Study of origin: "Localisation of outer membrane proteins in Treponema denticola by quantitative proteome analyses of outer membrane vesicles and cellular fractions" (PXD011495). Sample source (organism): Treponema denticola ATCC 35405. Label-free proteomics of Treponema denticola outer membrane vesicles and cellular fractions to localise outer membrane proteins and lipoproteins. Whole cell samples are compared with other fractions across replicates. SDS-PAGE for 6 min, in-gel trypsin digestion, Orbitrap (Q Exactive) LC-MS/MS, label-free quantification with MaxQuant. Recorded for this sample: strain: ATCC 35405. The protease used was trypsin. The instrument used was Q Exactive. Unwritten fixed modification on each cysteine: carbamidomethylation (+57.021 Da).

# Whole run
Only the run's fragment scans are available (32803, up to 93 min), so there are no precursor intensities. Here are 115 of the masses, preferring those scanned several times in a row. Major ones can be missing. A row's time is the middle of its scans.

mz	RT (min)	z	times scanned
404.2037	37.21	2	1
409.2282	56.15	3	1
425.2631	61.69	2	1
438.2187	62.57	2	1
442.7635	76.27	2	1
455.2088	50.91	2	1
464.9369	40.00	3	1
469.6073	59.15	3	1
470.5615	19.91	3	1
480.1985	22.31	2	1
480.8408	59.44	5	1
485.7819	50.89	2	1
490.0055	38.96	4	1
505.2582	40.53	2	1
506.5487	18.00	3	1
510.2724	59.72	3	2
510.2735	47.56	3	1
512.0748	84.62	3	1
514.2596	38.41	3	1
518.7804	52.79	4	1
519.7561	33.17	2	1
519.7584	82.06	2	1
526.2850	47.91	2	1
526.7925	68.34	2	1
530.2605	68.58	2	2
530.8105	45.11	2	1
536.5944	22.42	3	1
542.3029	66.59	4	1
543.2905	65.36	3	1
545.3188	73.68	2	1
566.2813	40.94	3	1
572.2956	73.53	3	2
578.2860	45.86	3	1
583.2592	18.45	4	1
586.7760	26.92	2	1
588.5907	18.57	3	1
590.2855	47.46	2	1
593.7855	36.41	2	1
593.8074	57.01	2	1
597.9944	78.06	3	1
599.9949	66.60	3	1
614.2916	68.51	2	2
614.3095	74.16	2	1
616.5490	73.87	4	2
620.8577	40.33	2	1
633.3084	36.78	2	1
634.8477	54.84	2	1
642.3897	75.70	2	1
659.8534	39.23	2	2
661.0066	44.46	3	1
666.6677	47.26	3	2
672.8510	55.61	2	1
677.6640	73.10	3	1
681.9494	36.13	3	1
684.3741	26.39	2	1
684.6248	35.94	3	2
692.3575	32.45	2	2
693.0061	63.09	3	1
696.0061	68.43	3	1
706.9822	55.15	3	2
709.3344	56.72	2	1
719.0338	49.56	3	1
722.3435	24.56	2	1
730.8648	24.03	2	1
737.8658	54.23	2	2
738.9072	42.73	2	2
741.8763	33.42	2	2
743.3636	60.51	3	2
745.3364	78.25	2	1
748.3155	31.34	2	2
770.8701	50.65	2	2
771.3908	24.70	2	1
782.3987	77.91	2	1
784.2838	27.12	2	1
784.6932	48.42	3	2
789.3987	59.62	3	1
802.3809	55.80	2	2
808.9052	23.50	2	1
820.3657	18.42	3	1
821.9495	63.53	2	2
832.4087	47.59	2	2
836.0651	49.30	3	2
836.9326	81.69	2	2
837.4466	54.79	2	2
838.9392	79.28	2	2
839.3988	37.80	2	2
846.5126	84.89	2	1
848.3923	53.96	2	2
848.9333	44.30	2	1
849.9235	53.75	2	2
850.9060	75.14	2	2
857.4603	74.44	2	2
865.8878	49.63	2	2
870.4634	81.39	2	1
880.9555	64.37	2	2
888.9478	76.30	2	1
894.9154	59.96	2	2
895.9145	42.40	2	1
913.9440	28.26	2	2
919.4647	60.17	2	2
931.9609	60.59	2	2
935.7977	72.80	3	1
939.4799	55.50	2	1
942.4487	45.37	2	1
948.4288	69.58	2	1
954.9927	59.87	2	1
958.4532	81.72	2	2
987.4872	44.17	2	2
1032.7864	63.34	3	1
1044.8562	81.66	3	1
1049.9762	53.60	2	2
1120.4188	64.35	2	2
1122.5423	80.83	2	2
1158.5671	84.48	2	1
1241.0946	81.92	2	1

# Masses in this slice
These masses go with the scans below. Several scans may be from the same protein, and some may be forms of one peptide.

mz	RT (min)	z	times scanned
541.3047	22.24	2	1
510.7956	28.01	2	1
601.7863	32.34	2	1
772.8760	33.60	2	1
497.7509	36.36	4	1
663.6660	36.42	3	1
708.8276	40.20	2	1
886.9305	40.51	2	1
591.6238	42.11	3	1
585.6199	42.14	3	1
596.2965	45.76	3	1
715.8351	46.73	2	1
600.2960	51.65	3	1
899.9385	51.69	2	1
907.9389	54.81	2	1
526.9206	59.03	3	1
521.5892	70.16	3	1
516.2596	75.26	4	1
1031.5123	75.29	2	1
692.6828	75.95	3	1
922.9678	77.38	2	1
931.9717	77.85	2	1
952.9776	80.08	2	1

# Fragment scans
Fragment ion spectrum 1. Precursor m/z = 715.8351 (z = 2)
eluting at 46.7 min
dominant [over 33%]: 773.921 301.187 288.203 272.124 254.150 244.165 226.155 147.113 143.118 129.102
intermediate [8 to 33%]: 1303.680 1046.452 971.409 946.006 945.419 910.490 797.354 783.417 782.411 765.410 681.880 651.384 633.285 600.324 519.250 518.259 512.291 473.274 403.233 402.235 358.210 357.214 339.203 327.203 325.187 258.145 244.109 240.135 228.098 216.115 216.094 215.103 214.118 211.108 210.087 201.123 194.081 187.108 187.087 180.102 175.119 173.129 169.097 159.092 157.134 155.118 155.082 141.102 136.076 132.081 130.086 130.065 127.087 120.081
Best match: VDGITDDDVE[Methyl]NPK
Certainty: possible, 60%
Other candidates: VDGITDD[Methyl]DVENPK, unlikely, 10%; VDGITDDD[Methyl]VENPK, unlikely, 10%; VDGITD[Methyl]DDVENPK, unlikely, 10%
Protein: Cytoplasmic filament protein A (cfpA, Q73PF7)
Annotated peaks (first sequence): y1-H2O 129.102; y1-NH3 130.086; y1 147.113; a2 187.108; b2 215.103; y2-H2O 226.155; y2 244.165; b3 272.124; y3 358.210; y8 945.419; y9 1046.452

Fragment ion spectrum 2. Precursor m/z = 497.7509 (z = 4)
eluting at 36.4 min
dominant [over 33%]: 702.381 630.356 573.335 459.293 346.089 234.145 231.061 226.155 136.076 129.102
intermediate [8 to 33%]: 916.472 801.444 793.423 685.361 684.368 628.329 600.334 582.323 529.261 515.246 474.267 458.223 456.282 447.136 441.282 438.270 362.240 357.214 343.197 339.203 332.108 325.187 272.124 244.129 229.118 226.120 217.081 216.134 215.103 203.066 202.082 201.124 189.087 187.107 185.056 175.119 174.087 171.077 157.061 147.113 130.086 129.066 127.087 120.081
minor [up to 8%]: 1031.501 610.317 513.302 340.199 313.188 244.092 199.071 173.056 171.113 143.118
Best match: IDKVDGITDDDVENPKSK
Certainty: confident, 99%
Protein: Cytoplasmic filament protein A (cfpA, Q73PF7)
Annotated peaks: y1-H2O 129.102; y1-NH3 130.086; y1 147.113; a2 201.124; y2-H2O 216.134; b2 229.118; y2 234.145; internal-VDG 272.124; internal-PKS 313.188; internal-TDD 332.108; b3-H2O 339.203; internal-NPK 340.199; internal-DKV 343.197; internal-DDD 346.089; b3 357.214; y3 362.240; b4-H2O 438.270; y4-H2O 441.282; internal-TDDD 447.136; b4 456.282; internal-DKVD 458.223; y4 459.293; y5 573.335; a6 600.334; b6-H2O 610.317; b6 628.329; y6-H2O 684.368; y6 702.381; y7 801.444; y8 916.472; y9 1031.501

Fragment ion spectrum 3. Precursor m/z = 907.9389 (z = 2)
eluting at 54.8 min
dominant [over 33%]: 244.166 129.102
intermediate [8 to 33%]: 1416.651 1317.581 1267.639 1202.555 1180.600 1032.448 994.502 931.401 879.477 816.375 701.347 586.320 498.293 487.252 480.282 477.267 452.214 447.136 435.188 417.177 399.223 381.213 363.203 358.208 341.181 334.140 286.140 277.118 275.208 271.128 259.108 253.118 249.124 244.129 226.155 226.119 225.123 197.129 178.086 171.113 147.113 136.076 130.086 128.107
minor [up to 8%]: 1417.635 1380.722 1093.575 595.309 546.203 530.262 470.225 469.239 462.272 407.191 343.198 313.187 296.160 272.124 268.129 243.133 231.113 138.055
Best match: [Acetyl]-IDKVDGITDDDVENPK
Certainty: probable, 90%
Protein: Cytoplasmic filament protein A (cfpA, Q73PF7)
Annotated peaks: a1 128.107; y1-H2O 129.102; y1-NH3 130.086; y1 147.113; internal-GI 171.113; y2-H2O 226.155; a2 243.133; internal-DK 244.129; y2 244.166; b2-H2O 253.118; b2 271.128; internal-VDG 272.124; internal-DGI 286.140; y3-NH3 341.181; internal-DKV 343.198; y3 358.208; b3-H2O 381.213; b3 399.223; internal-TDDD 447.136; y4-H2O 469.239; y4-NH3 470.225; b4-H2O 480.282; y4 487.252; b4 498.293; y5 586.320; b5-H2O 595.309; y6 701.347; y7 816.375; y8 931.401; y9 1032.448; y11 1202.555; y12 1317.581; y13 1416.651

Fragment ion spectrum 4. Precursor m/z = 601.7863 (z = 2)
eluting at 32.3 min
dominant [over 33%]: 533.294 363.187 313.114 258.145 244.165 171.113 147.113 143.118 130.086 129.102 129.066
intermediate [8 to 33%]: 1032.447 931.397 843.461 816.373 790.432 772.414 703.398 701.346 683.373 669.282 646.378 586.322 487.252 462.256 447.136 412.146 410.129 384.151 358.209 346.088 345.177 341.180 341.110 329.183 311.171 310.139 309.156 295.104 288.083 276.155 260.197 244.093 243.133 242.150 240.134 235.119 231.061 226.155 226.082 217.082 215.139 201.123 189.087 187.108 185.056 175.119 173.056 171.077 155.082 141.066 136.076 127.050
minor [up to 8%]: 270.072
Relative to scan 3, this peptide measures about 612.31 Da lighter. Recurring here: that scan's y2, y3, y4, y5, y6, y7, y8 and y9.
Best match: GITDDDVENPK
Certainty: probable, 90%
Protein: Cytoplasmic filament protein A (cfpA, Q73PF7)
Annotated peaks: y1-H2O 129.102; y1-NH3 130.086; a2 143.118; y1 147.113; b2 171.113; y2-H2O 226.155; y2 244.165; y3-NH3 341.180; internal-DDD 346.088; y3 358.209; internal-TDDD 447.136; y4 487.252; y5 586.322; y6 701.346; y7 816.373; y8 931.397; y9 1032.447

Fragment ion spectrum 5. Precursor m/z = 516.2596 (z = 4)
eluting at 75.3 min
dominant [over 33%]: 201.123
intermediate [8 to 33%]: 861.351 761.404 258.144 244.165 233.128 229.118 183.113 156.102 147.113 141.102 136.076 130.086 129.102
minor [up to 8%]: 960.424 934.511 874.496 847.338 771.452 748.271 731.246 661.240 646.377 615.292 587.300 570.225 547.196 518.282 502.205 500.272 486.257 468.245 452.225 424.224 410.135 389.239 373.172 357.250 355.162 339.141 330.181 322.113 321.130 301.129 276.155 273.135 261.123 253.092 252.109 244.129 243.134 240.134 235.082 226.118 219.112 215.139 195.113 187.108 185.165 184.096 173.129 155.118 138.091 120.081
Best match: DLLSNHYMDVIDKEIEK
Certainty: confident, 99%
Protein: Cytoplasmic filament protein A (cfpA, Q73PF7)
Annotated peaks: y1-H2O 129.102; y1-NH3 130.086; Y immonium 136.076; y1 147.113; a2 201.123; internal-EI-CO 215.139; b2 229.118; internal-EI 243.134; internal-DK 244.129; internal-NH 252.109; y2-H2O 258.144; internal-HY-CO 273.135; y2 276.155; internal-HY 301.129; internal-SNH-H2O 321.130; internal-SNH 339.141; internal-DKE-H2O 355.162; internal-DKE 373.172; y3 389.239; internal-YMD 410.135; internal-LSNH 452.225; internal-IDKE 486.257; y4-H2O 500.272; internal-SNHY 502.205; y4 518.282; internal-HYMD 547.196; y5 646.377; y6 761.404; y7 874.496

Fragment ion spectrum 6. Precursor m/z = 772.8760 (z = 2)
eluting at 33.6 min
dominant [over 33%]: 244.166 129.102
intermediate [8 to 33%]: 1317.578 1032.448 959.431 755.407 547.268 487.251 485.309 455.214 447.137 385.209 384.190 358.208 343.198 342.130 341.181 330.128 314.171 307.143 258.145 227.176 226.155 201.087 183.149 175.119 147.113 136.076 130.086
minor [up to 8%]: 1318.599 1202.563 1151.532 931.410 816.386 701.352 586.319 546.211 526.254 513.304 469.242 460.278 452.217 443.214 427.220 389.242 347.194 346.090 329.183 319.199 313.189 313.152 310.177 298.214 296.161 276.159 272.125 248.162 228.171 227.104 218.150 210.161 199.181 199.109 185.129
Against scan 4, the neutral mass is about 342.18 Da heavier. Shared peaks include scan 4's y1, y2, y3, y4, y5, y6, y8 and y9. Moved by the same mass: that scan's b2 to 513.304 (b5 here).
Best match: KVDGITDDDVENPK
Certainty: confident, 99%
Protein: Cytoplasmic filament protein A (cfpA, Q73PF7)
Annotated peaks: y1-H2O 129.102; y1-NH3 130.086; y1 147.113; b2-H2O 210.161; y2-H2O 226.155; b2 228.171; y2 244.166; internal-VDG 272.125; internal-DDV 330.128; y3-NH3 341.181; b3 343.198; internal-DDD 346.090; y3 358.208; internal-VDGI 385.209; internal-TDDD 447.137; y4-H2O 469.242; a5 485.309; y4 487.251; b5 513.304; y5 586.319; y6 701.352; y8 931.410; b9 959.431; y9 1032.448; y11 1202.563; y12 1317.578

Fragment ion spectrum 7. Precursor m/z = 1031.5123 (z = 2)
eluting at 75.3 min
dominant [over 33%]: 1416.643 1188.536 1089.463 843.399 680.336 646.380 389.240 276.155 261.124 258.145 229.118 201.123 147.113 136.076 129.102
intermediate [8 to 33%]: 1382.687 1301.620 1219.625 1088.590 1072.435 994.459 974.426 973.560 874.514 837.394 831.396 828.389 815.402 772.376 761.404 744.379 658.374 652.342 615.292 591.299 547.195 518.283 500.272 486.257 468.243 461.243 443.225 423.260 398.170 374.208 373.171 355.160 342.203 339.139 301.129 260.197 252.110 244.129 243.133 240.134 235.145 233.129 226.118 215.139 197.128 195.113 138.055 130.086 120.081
Same neutral mass as scan 5, in a different charge state and at about the same time. Shared peaks include scan 5's b2, y1, y2, y3, y4, y5 and y6.
Best match: DLLSNHYMDVIDKEIEK
Certainty: confident, 99%
Protein: Cytoplasmic filament protein A (cfpA, Q73PF7)
Annotated peaks: y1-H2O 129.102; y1-NH3 130.086; Y immonium 136.076; y1 147.113; a2 201.123; internal-EI-CO 215.139; b2 229.118; internal-EI 243.133; internal-DK 244.129; internal-NH 252.110; y2-H2O 258.145; y2 276.155; internal-HY 301.129; internal-SNH 339.139; b3 342.203; internal-DKE-H2O 355.160; internal-DKE 373.171; y3 389.240; internal-IDKE 486.257; y4-H2O 500.272; y4 518.283; internal-HYMD 547.195; y5 646.380; a6 652.342; b6 680.336; y6-NH3 744.379; y6 761.404; a7 815.402; b14-H2O 2+ 828.389; b14 2+ 837.394; b7 843.399; y8 973.560; b9-NH3 1072.435; y9 1088.590; b9 1089.463; b10 1188.536; y10 1219.625; b11 1301.620; y11 1382.687; b12 1416.643

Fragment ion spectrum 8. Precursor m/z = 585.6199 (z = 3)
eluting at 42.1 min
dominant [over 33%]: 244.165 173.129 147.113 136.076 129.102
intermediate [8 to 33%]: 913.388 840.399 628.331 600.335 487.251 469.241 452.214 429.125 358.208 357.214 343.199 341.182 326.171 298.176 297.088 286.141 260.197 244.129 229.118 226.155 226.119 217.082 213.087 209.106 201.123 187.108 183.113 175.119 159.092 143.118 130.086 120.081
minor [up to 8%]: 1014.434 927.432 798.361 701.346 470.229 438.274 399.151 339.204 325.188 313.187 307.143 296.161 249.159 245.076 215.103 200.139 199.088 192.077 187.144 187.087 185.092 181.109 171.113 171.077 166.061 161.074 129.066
Relative to scan 3, the neutral mass is about 60.03 Da lighter. Recurring here: scan 3's y1, y2, y3, y4 and y6.
Best match: IDKVDGITDD[Dehydrated]DVENPK
Certainty: likely, 65%
Other candidates: IDKVDGITD[Dehydrated]DDVENPK, unlikely, 15%; something else, unlikely, 20%
Protein: Cytoplasmic filament protein A (cfpA, Q73PF7), if the peptide is right
Annotated peaks (first sequence): y1-H2O 129.102; y1-NH3 130.086; y1 147.113; a2 201.123; y2-H2O 226.155; b2 229.118; y4 2+ 244.129; y2 244.165; internal-DGI 286.141; b3-H2O 339.204; y3-NH3 341.182; internal-DKV 343.199; b3 357.214; y3 358.208; internal-TDD[Dehydrated]D 429.125; b4-H2O 438.274; y4-H2O 469.241; y4-NH3 470.229; y4 487.251; a6 600.335; b6 628.331; y6 701.346; y7 798.361; y8 913.388; y9 1014.434

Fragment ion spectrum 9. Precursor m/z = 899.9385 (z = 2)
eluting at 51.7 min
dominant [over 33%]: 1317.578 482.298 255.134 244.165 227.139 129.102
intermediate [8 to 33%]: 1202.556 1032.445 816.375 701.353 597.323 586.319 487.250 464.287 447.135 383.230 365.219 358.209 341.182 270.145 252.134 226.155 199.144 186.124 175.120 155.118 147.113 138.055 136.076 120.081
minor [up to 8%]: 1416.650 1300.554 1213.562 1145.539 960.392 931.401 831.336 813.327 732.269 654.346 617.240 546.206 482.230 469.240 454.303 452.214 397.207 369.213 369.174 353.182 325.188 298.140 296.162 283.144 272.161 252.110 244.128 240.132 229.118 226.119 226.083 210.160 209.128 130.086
Compared with scan 3, this peptide measures about 16.00 Da lighter. Recurring here: that scan's y5, y6, y7, y8, y9, y11, y12 and y13. Shifted by that mass: scan 3's b2 to 255.134, b3 to 383.230, b4 to 482.298.
Best match: [Delta:H(2)C(2)]-IDKVDGITDDDVENPK
Certainty: probable, 90%
Protein: Cytoplasmic filament protein A (cfpA, Q73PF7)
Annotated peaks: y1-H2O 129.102; y1-NH3 130.086; y1 147.113; y2-H2O 226.155; a2 227.139; internal-VE 229.118; internal-DK 244.128; y2 244.165; b2 255.134; internal-GIT 272.161; y3-NH3 341.182; y3 358.209; b3-H2O 365.219; b3 383.230; internal-TDDD 447.135; a4 454.303; b4-H2O 464.287; y4-H2O 469.240; b4 482.298; y4 487.250; y5 586.319; b5 597.323; b6 654.346; y6 701.353; y7 816.375; y8 931.401; y9 1032.445; y10 1145.539; y11 1202.556; b11 1213.562; y12-NH3 1300.554; y12 1317.578; y13 1416.650

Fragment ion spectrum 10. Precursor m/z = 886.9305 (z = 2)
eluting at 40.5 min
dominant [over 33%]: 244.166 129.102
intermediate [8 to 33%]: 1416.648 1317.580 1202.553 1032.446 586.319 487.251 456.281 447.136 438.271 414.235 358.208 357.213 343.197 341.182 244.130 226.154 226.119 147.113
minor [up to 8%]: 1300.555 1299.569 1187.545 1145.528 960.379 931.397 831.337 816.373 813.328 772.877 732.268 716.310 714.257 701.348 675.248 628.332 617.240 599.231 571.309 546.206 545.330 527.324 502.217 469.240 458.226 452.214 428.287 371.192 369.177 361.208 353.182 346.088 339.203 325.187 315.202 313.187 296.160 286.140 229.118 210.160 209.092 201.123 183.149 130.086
Against scan 9, this peptide measures about 26.02 Da lighter. The peaks in common include scan 9's y6, y7, y8, y9, y10, y11, y12 and y13. Moved by the same mass: that scan's b2 to 229.118, b3 to 357.213, b4 to 456.281, b5 to 571.309, b6 to 628.332.
Best match: IDKVDGITDDDVENPK
Certainty: confident, 99%
Protein: Cytoplasmic filament protein A (cfpA, Q73PF7)
Annotated peaks: y1-H2O 129.102; y1-NH3 130.086; y1 147.113; a2 201.123; y2-H2O 226.154; b2 229.118; internal-DK 244.130; y2 244.166; internal-DGI 286.140; b3-H2O 339.203; y3-NH3 341.182; internal-DKV 343.197; internal-DDD 346.088; b3 357.213; y3 358.208; a4 428.287; b4-H2O 438.271; internal-TDDD 447.136; b4 456.281; internal-DKVD 458.226; y4-H2O 469.240; y4 487.251; b5 571.309; y5 586.319; b6 628.332; y6 701.348; y14 2+ 772.877; y7 816.373; y8 931.397; y9 1032.446; y10 1145.528; b11 1187.545; y11 1202.553; y12-H2O 1299.569; y12-NH3 1300.555; y12 1317.580; y13 1416.648

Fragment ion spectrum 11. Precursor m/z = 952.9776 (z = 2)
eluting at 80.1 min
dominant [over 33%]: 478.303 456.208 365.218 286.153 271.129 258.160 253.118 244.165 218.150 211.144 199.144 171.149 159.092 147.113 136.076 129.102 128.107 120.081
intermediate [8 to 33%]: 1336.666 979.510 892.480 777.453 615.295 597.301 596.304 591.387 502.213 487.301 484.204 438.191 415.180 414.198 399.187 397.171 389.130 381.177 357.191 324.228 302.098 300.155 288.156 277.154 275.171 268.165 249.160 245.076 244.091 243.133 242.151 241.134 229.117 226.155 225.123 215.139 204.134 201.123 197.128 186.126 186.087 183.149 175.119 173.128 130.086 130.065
Best match: [Acetyl]-IDQGLDELSDGEIIFAK
Certainty: probable, 85%
Other candidates: something else, unlikely, 15%
Protein: Cytoplasmic filament protein A (cfpA, Q73PF7)
Annotated peaks: F immonium 120.081; a1 128.107; y1-H2O 129.102; y1-NH3 130.086; y1 147.113; y2-NH3 201.123; y2 218.150; a2 243.133; b2-H2O 253.118; b2 271.129; internal-GEI 300.155; internal-DGE 302.098; y3 365.218; b3-H2O 381.177; internal-SDGE 389.130; b3 399.187; internal-DQGL 414.198; internal-GLDE 415.180; b4 456.208; y4 478.303; y5 591.387; y7 777.453; y8 892.480; y9 979.510; y12 1336.666

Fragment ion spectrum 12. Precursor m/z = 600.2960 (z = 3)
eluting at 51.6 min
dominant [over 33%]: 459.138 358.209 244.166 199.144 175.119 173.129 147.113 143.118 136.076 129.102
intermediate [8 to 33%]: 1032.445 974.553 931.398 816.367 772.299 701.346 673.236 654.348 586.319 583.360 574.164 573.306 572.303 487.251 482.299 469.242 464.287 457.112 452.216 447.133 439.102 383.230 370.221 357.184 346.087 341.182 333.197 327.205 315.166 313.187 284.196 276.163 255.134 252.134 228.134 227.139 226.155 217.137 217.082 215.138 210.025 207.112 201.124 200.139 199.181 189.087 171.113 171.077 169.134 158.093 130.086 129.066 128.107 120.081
Same neutral mass as scan 9, in a different charge state and at about the same time. Shared peaks include scan 9's y2, y3, y4, y5, y6, y7, y8 and y9.
Best match: [Delta:H(2)C(2)]-IDKVDGITDDDVENPK
Certainty: probable, 90%
Protein: Cytoplasmic filament protein A (cfpA, Q73PF7)
Annotated peaks: y1-H2O 129.102; y1-NH3 130.086; y1 147.113; y2-H2O 226.155; a2 227.139; y2 244.166; b2 255.134; y3-NH3 341.182; internal-DDD 346.087; y3 358.209; b3 383.230; internal-TDDD 447.133; b4-H2O 464.287; y4-H2O 469.242; b4 482.299; y4 487.251; y5 586.319; b6 654.348; y6 701.346; y7 816.367; y8 931.398; y9 1032.445

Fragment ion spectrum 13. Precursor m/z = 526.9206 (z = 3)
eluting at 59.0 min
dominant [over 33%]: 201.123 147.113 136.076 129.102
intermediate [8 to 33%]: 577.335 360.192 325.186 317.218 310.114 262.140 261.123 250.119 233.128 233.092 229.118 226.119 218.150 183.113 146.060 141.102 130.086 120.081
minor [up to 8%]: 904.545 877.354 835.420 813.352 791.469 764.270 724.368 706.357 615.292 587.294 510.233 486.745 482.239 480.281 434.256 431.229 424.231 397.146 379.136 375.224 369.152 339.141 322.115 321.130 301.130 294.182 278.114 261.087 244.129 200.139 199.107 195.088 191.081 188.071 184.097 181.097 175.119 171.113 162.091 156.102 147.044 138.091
Best match: DLLSNHYM[Oxidation]DVIDK
Certainty: probable, 90%
Protein: Cytoplasmic filament protein A (cfpA, Q73PF7)
Annotated peaks: y1-H2O 129.102; y1-NH3 130.086; Y immonium 136.076; y1 147.113; a2 201.123; b2 229.118; y2-H2O 244.129; y2 262.140; internal-SNH-H2O 321.130; internal-SNH 339.141; y3 375.224; y8-NH3 2+ 510.233; y7-CH4SO 835.420

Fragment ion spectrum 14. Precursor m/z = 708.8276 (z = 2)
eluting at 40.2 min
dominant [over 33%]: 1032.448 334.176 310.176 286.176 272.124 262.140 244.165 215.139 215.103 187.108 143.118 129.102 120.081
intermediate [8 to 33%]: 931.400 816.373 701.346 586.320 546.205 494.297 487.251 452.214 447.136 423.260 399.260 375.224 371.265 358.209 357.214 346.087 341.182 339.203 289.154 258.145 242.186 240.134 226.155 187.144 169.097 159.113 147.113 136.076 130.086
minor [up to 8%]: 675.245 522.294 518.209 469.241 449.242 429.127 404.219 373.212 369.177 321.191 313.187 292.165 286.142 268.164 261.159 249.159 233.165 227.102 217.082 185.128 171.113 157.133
Against scan 6, this peptide measures about 128.10 Da lighter. Shared peaks include scan 6's y1, y2, y3, y4, y5, y6, y8 and y9. Shifted by that mass: scan 6's b3 to 215.103 (b2 here).
Best match: VDGITDDDVENPK
Certainty: confident, 99%
Protein: Cytoplasmic filament protein A (cfpA, Q73PF7)
Annotated peaks: y1-H2O 129.102; y1-NH3 130.086; y1 147.113; a2 187.108; b2 215.103; y2-H2O 226.155; y2 244.165; b3 272.124; y3-NH3 341.182; internal-DDD 346.087; y3 358.209; internal-TDDD 447.136; y4-H2O 469.241; y4 487.251; y5 586.320; y6 701.346; y7 816.373; y8 931.400; y9 1032.448

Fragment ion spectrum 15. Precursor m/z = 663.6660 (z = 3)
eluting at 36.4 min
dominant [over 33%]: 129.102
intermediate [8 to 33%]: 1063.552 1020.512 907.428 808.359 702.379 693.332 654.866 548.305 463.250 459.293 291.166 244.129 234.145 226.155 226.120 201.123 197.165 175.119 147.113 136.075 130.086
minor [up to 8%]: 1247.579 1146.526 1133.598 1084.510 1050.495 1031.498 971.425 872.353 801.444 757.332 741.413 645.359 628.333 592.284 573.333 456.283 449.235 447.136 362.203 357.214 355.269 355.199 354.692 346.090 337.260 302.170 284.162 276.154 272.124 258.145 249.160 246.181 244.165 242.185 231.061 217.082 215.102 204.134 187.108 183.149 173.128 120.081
Best match: IDKVDGITDDDVENPKSK via the M+1 peak
Certainty: confident, 99%
Protein: Cytoplasmic filament protein A (cfpA, Q73PF7)
Annotated peaks: y1-H2O 129.102; y1-NH3 130.086; y1 147.113; a2 201.123; y2 234.145; internal-VDG 272.124; internal-DDD 346.090; b3 357.214; b7-H2O 2+ 362.203; internal-TDDD 447.136; b4 456.283; y4 459.293; y5 573.333; b6 628.333; y6 702.379; b7 741.413; y7 801.444; y9 1031.498; y10 1146.526; y11 1247.579

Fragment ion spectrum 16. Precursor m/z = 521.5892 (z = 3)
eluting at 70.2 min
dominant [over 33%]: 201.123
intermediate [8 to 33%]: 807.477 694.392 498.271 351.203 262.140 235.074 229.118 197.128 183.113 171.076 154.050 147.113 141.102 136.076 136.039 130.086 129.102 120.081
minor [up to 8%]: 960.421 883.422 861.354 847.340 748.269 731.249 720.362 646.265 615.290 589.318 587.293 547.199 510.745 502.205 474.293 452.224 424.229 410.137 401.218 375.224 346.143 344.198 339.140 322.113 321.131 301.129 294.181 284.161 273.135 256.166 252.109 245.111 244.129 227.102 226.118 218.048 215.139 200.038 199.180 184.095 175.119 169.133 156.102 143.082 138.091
Relative to scan 13, this peptide measures about 15.99 Da lighter. The peaks in common include scan 13's b2, y1, y2 and y3.
Best match: DLLSNHYMDVIDK
Certainty: confident, 99%
Protein: Cytoplasmic filament protein A (cfpA, Q73PF7)
Annotated peaks: y1-H2O 129.102; y1-NH3 130.086; Y immonium 136.076; y1 147.113; a2 201.123; b2 229.118; y2-H2O 244.129; y2-NH3 245.111; y2 262.140; internal-SNH-H2O 321.131; internal-SNH 339.140; internal-MDV 346.143; y3 375.224; internal-YMD 410.137; internal-LSNH 452.224; y4 474.293; internal-SNHY 502.205; y8 2+ 510.745; internal-HYMD 547.199; y5 589.318; y6 720.362; y7 883.422

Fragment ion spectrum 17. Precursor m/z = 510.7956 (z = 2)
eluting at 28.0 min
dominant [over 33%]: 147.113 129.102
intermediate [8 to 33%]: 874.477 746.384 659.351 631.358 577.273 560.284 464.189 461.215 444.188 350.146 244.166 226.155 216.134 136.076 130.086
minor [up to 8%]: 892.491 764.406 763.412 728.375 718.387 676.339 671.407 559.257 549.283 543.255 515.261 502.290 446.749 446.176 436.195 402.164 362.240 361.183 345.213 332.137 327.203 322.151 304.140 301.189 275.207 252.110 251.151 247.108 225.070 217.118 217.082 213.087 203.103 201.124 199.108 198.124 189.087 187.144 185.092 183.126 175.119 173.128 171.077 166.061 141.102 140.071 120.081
Best match: [Delta:H(2)C(2)]-RYDVVSKK
Certainty: probable, 85%
Other candidates: something else, unlikely, 15%
Protein: Cytoplasmic filament protein A (cfpA, Q73PF7)
Annotated peaks: y1-H2O 129.102; y1-NH3 130.086; Y immonium 136.076; y1 147.113; b1 183.126; y2 275.207; y3-NH3 345.213; y3 362.240; b3-NH3 444.188; b3 461.215; b4-NH3 543.255; b4 560.284; a5 631.358; b5 659.351; a6 718.387; b6-H2O 728.375; b6 746.384; b7 874.477

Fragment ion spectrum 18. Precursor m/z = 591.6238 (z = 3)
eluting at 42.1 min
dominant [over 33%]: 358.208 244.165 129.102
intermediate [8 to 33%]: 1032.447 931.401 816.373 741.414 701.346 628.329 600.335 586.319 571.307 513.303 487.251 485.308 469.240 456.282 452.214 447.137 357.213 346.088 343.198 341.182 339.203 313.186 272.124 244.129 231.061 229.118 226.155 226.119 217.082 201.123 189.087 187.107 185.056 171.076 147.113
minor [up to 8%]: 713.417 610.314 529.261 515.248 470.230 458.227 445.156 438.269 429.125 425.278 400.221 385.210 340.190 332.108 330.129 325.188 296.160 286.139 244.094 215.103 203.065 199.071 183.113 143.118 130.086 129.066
The same neutral mass as scan 10, in a different charge state, but 2 min later. Shared peaks include that scan's y2, y3, y4, y5, y6, y7, y8 and y9.
Best match: IDKVDGITDDDVENPK
Certainty: confident, 99%
Protein: Cytoplasmic filament protein A (cfpA, Q73PF7)
Annotated peaks: y1-H2O 129.102; y1-NH3 130.086; y1 147.113; internal-VD-CO 187.107; internal-TD-CO 189.087; internal-TD-H2O 199.071; a2 201.123; internal-DD-CO 203.065; internal-VD 215.103; internal-TD 217.082; y2-H2O 226.155; b2 229.118; internal-DD 231.061; internal-EN 244.094; y4 2+ 244.129; y2 244.165; internal-VDG 272.124; internal-DGI 286.139; internal-DDV 330.129; internal-TDD 332.108; b3-H2O 339.203; b3-NH3 340.190; y3-NH3 341.182; internal-DKV 343.198; internal-DDD 346.088; b3 357.213; y3 358.208; internal-VDGI 385.210; internal-KVDG 400.221; b4-H2O 438.269; internal-DDDV 445.156; internal-TDDD 447.137; b4 456.282; internal-DKVD 458.227; y4-H2O 469.240; y4 487.251; b5 571.307; y5 586.319; a6 600.335; b6-H2O 610.314; b6 628.329; y6 701.346; a7 713.417; b7 741.414; y7 816.373; y8 931.401; y9 1032.447

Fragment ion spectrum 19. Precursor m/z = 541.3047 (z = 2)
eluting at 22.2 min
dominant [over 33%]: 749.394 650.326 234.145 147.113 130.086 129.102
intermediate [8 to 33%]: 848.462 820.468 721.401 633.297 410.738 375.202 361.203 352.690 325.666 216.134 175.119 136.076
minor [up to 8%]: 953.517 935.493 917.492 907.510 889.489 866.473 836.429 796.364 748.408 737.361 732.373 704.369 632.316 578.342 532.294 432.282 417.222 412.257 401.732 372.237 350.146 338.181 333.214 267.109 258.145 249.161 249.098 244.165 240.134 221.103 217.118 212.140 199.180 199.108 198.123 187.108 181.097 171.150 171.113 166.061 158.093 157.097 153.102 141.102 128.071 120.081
Best match: SKRYDVVSK
Certainty: confident, 99%
Protein: Cytoplasmic filament protein A (cfpA, Q73PF7)
Annotated peaks: y1-H2O 129.102; y1-NH3 130.086; Y immonium 136.076; y1 147.113; internal-VS 187.108; b2-H2O 198.123; b2-NH3 199.108; b2 216.134; y2-NH3 217.118; y2 234.145; b5 2+ 325.666; y3 333.214; b3 372.237; b6 2+ 375.202; y4 432.282; p-H2O 2+ 532.294; b5-H2O 632.316; b5-NH3 633.297; b5 650.326; a6 721.401; b6-NH3 732.373; b6 749.394; a7 820.468; b7 848.462; y7 866.473; b8-H2O 917.492; b8 935.493

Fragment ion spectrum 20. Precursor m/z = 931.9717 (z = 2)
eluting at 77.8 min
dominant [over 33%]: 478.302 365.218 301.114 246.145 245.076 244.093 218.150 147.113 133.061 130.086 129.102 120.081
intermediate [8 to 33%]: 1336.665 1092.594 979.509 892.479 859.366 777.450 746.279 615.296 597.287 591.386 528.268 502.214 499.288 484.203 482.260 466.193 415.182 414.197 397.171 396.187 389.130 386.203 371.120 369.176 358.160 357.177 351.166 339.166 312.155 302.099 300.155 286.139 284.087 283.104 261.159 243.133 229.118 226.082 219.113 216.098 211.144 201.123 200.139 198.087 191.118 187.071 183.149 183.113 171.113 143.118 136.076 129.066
Relative to scan 11, this peptide measures about 42.01 Da lighter. Shared peaks include scan 11's y2, y3, y4, y5, y7, y8, y9 and y12. Shifted by that mass: that scan's b2 to 229.118, b3 to 357.177, b4 to 414.197.
Best match: IDQGLDELSDGEIIFAK
Certainty: confident, 99%
Protein: Cytoplasmic filament protein A (cfpA, Q73PF7)
Annotated peaks: F immonium 120.081; y1-H2O 129.102; y1-NH3 130.086; y1 147.113; y2-H2O 200.139; a2 201.123; y2 218.150; b2 229.118; internal-DGE-H2O 284.087; internal-GLD 286.139; internal-GEI 300.155; internal-DQG 301.114; internal-DGE 302.099; b3-H2O 339.166; b3 357.177; internal-LDE 358.160; y3 365.218; a4 386.203; internal-SDGE 389.130; b4-H2O 396.187; b4-NH3 397.171; b4 414.197; internal-GLDE 415.182; y4 478.302; y5 591.386; y7 777.450; y8 892.479; y9 979.509; y10 1092.594; y12 1336.665

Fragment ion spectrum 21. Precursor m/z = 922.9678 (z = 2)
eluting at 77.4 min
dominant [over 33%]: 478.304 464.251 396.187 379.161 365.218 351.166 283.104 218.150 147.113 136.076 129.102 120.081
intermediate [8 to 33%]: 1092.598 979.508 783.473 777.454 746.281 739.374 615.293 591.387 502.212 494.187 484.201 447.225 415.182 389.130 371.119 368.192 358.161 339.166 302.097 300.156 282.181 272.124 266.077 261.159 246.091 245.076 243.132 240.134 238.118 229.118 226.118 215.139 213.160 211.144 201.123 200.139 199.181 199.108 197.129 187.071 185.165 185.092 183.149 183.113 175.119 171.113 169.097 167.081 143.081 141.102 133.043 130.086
Relative to scan 20, the neutral mass is about 18.01 Da lighter. The peaks in common include scan 20's y1, y2, y3, y4, y5, y7, y9 and y10. Moved by the same mass: that scan's b3 to 339.166, b4 to 396.187.
Best match: ID[Dehydrated]QGLDELSDGEIIFAK
Certainty: likely, 65%
Other candidates: something else, unlikely, 35%
Protein: Cytoplasmic filament protein A (cfpA, Q73PF7), if the peptide is right
Annotated peaks: F immonium 120.081; y1-H2O 129.102; y1-NH3 130.086; y1 147.113; a2 183.113; y2-H2O 200.139; y2-NH3 201.123; y2 218.150; internal-D[Dehydrated]QG 283.104; internal-GEI 300.156; internal-DGE 302.097; b3 339.166; internal-LDE 358.161; y3 365.218; a4 368.192; b4-NH3 379.161; internal-SDGE 389.130; b4 396.187; internal-GLDE 415.182; y4 478.304; y5 591.387; y7 777.454; y9 979.508; y10 1092.598

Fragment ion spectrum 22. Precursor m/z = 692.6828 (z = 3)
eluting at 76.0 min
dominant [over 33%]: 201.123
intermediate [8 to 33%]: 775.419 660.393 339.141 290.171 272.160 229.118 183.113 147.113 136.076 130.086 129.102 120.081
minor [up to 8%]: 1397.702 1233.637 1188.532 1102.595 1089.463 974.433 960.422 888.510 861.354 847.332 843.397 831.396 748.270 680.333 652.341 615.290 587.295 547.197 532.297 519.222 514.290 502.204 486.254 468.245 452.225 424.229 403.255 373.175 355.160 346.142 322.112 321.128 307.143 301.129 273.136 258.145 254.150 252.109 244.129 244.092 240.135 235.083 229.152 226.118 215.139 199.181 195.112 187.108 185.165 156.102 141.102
Compared with scan 7, the neutral mass is about 14.02 Da heavier. Recurring here: scan 7's b2, b6, b7, b9, b10 and y1. Shifted by that mass: that scan's y2 to 290.171, y3 to 403.255, y4 to 532.297, y5 to 660.393, y6 to 775.419.
Best match: DLLSNHYMDVIDKEIE[Methyl]K
Certainty: probable, 90%
Protein: Cytoplasmic filament protein A (cfpA, Q73PF7)
Annotated peaks: y1-H2O 129.102; y1-NH3 130.086; Y immonium 136.076; y1 147.113; a2 201.123; b2 229.118; internal-KE-H2O 240.135; internal-DK 244.129; internal-NH 252.109; internal-KE 258.145; y2-H2O 272.160; internal-HY-CO 273.136; y2 290.171; internal-HY 301.129; internal-SNH-H2O 321.128; internal-SNH 339.141; internal-MDV 346.142; y3 403.255; internal-LSNH 452.225; internal-IDKE 486.254; internal-SNHY 502.204; y4-H2O 514.290; y4 532.297; internal-HYMD 547.197; a6 652.341; y5 660.393; b6 680.333; y6 775.419; b7 843.397; y7 888.510; b8 974.433; b9 1089.463; y9 1102.595; b10 1188.532; y10 1233.637

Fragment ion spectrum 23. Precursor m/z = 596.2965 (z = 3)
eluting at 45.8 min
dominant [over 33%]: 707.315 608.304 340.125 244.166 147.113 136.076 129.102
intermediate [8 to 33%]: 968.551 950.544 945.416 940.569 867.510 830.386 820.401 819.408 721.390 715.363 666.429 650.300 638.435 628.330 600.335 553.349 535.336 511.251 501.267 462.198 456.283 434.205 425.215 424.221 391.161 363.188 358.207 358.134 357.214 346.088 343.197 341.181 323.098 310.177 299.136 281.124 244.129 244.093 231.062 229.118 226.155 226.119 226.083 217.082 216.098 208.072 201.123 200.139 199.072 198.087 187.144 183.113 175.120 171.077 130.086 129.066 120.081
Relative to scan 18, this peptide measures about 14.02 Da heavier. Shared peaks include scan 18's b2, b3, b4, b6, y1, y2 and y3. Shifted by that mass: that scan's y4 to 501.267, y5 to 600.335, y6 to 715.363, y7 to 830.386, y8 to 945.416.
Best match: IDKVDGITDDDVE[Methyl]NPK
Certainty: probable, 90%
Protein: Cytoplasmic filament protein A (cfpA, Q73PF7)
Annotated peaks: y1-H2O 129.102; y1-NH3 130.086; y1 147.113; a2 201.123; y2-H2O 226.155; b2 229.118; y2 244.166; y3-NH3 341.181; internal-DKV 343.197; internal-DDD 346.088; b3 357.214; y3 358.207; b4 456.283; y4 501.267; y5 600.335; b6 628.330; y6 715.363; y7 830.386; y8 945.416

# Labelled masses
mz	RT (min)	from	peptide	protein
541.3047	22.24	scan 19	SKRYDVVSK	cfpA
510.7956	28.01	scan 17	[Delta:H(2)C(2)]-RYDVVSKK	cfpA
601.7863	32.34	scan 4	GITDDDVENPK	cfpA
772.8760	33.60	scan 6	KVDGITDDDVENPK	cfpA
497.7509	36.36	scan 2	IDKVDGITDDDVENPKSK	cfpA
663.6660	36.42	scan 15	IDKVDGITDDDVENPKSK via the M+1 peak	cfpA
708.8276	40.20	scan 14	VDGITDDDVENPK	cfpA
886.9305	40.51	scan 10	IDKVDGITDDDVENPK	cfpA
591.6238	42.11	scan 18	IDKVDGITDDDVENPK	cfpA
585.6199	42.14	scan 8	IDKVDGITDD[Dehydrated]DVENPK (uncertain)	cfpA, if the peptide is right
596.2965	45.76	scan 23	IDKVDGITDDDVE[Methyl]NPK	cfpA
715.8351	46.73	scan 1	VDGITDDDVE[Methyl]NPK (site uncertain)	cfpA
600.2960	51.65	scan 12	[Delta:H(2)C(2)]-IDKVDGITDDDVENPK	cfpA
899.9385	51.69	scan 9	[Delta:H(2)C(2)]-IDKVDGITDDDVENPK	cfpA
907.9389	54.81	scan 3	[Acetyl]-IDKVDGITDDDVENPK	cfpA
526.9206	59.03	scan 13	DLLSNHYM[Oxidation]DVIDK	cfpA
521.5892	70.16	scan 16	DLLSNHYMDVIDK	cfpA
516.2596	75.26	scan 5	DLLSNHYMDVIDKEIEK	cfpA
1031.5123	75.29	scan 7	DLLSNHYMDVIDKEIEK	cfpA
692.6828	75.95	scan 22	DLLSNHYMDVIDKEIE[Methyl]K	cfpA
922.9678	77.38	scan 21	ID[Dehydrated]QGLDELSDGEIIFAK (uncertain)	cfpA, if the peptide is right
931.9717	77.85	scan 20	IDQGLDELSDGEIIFAK	cfpA
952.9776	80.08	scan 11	[Acetyl]-IDQGLDELSDGEIIFAK	cfpA

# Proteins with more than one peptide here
- Scans 1, 2, 3, 4, 5, 6, 7, 9, 10, 11, 12, 13, 14, 15, 16, 17, 18, 19, 20, 22 and 23: 10 peptides of Cytoplasmic filament protein A (cfpA, Q73PF7). These scans cover residues 234-250 and 256-298 of its 682 residues. Scans 8 and 21 may belong here too.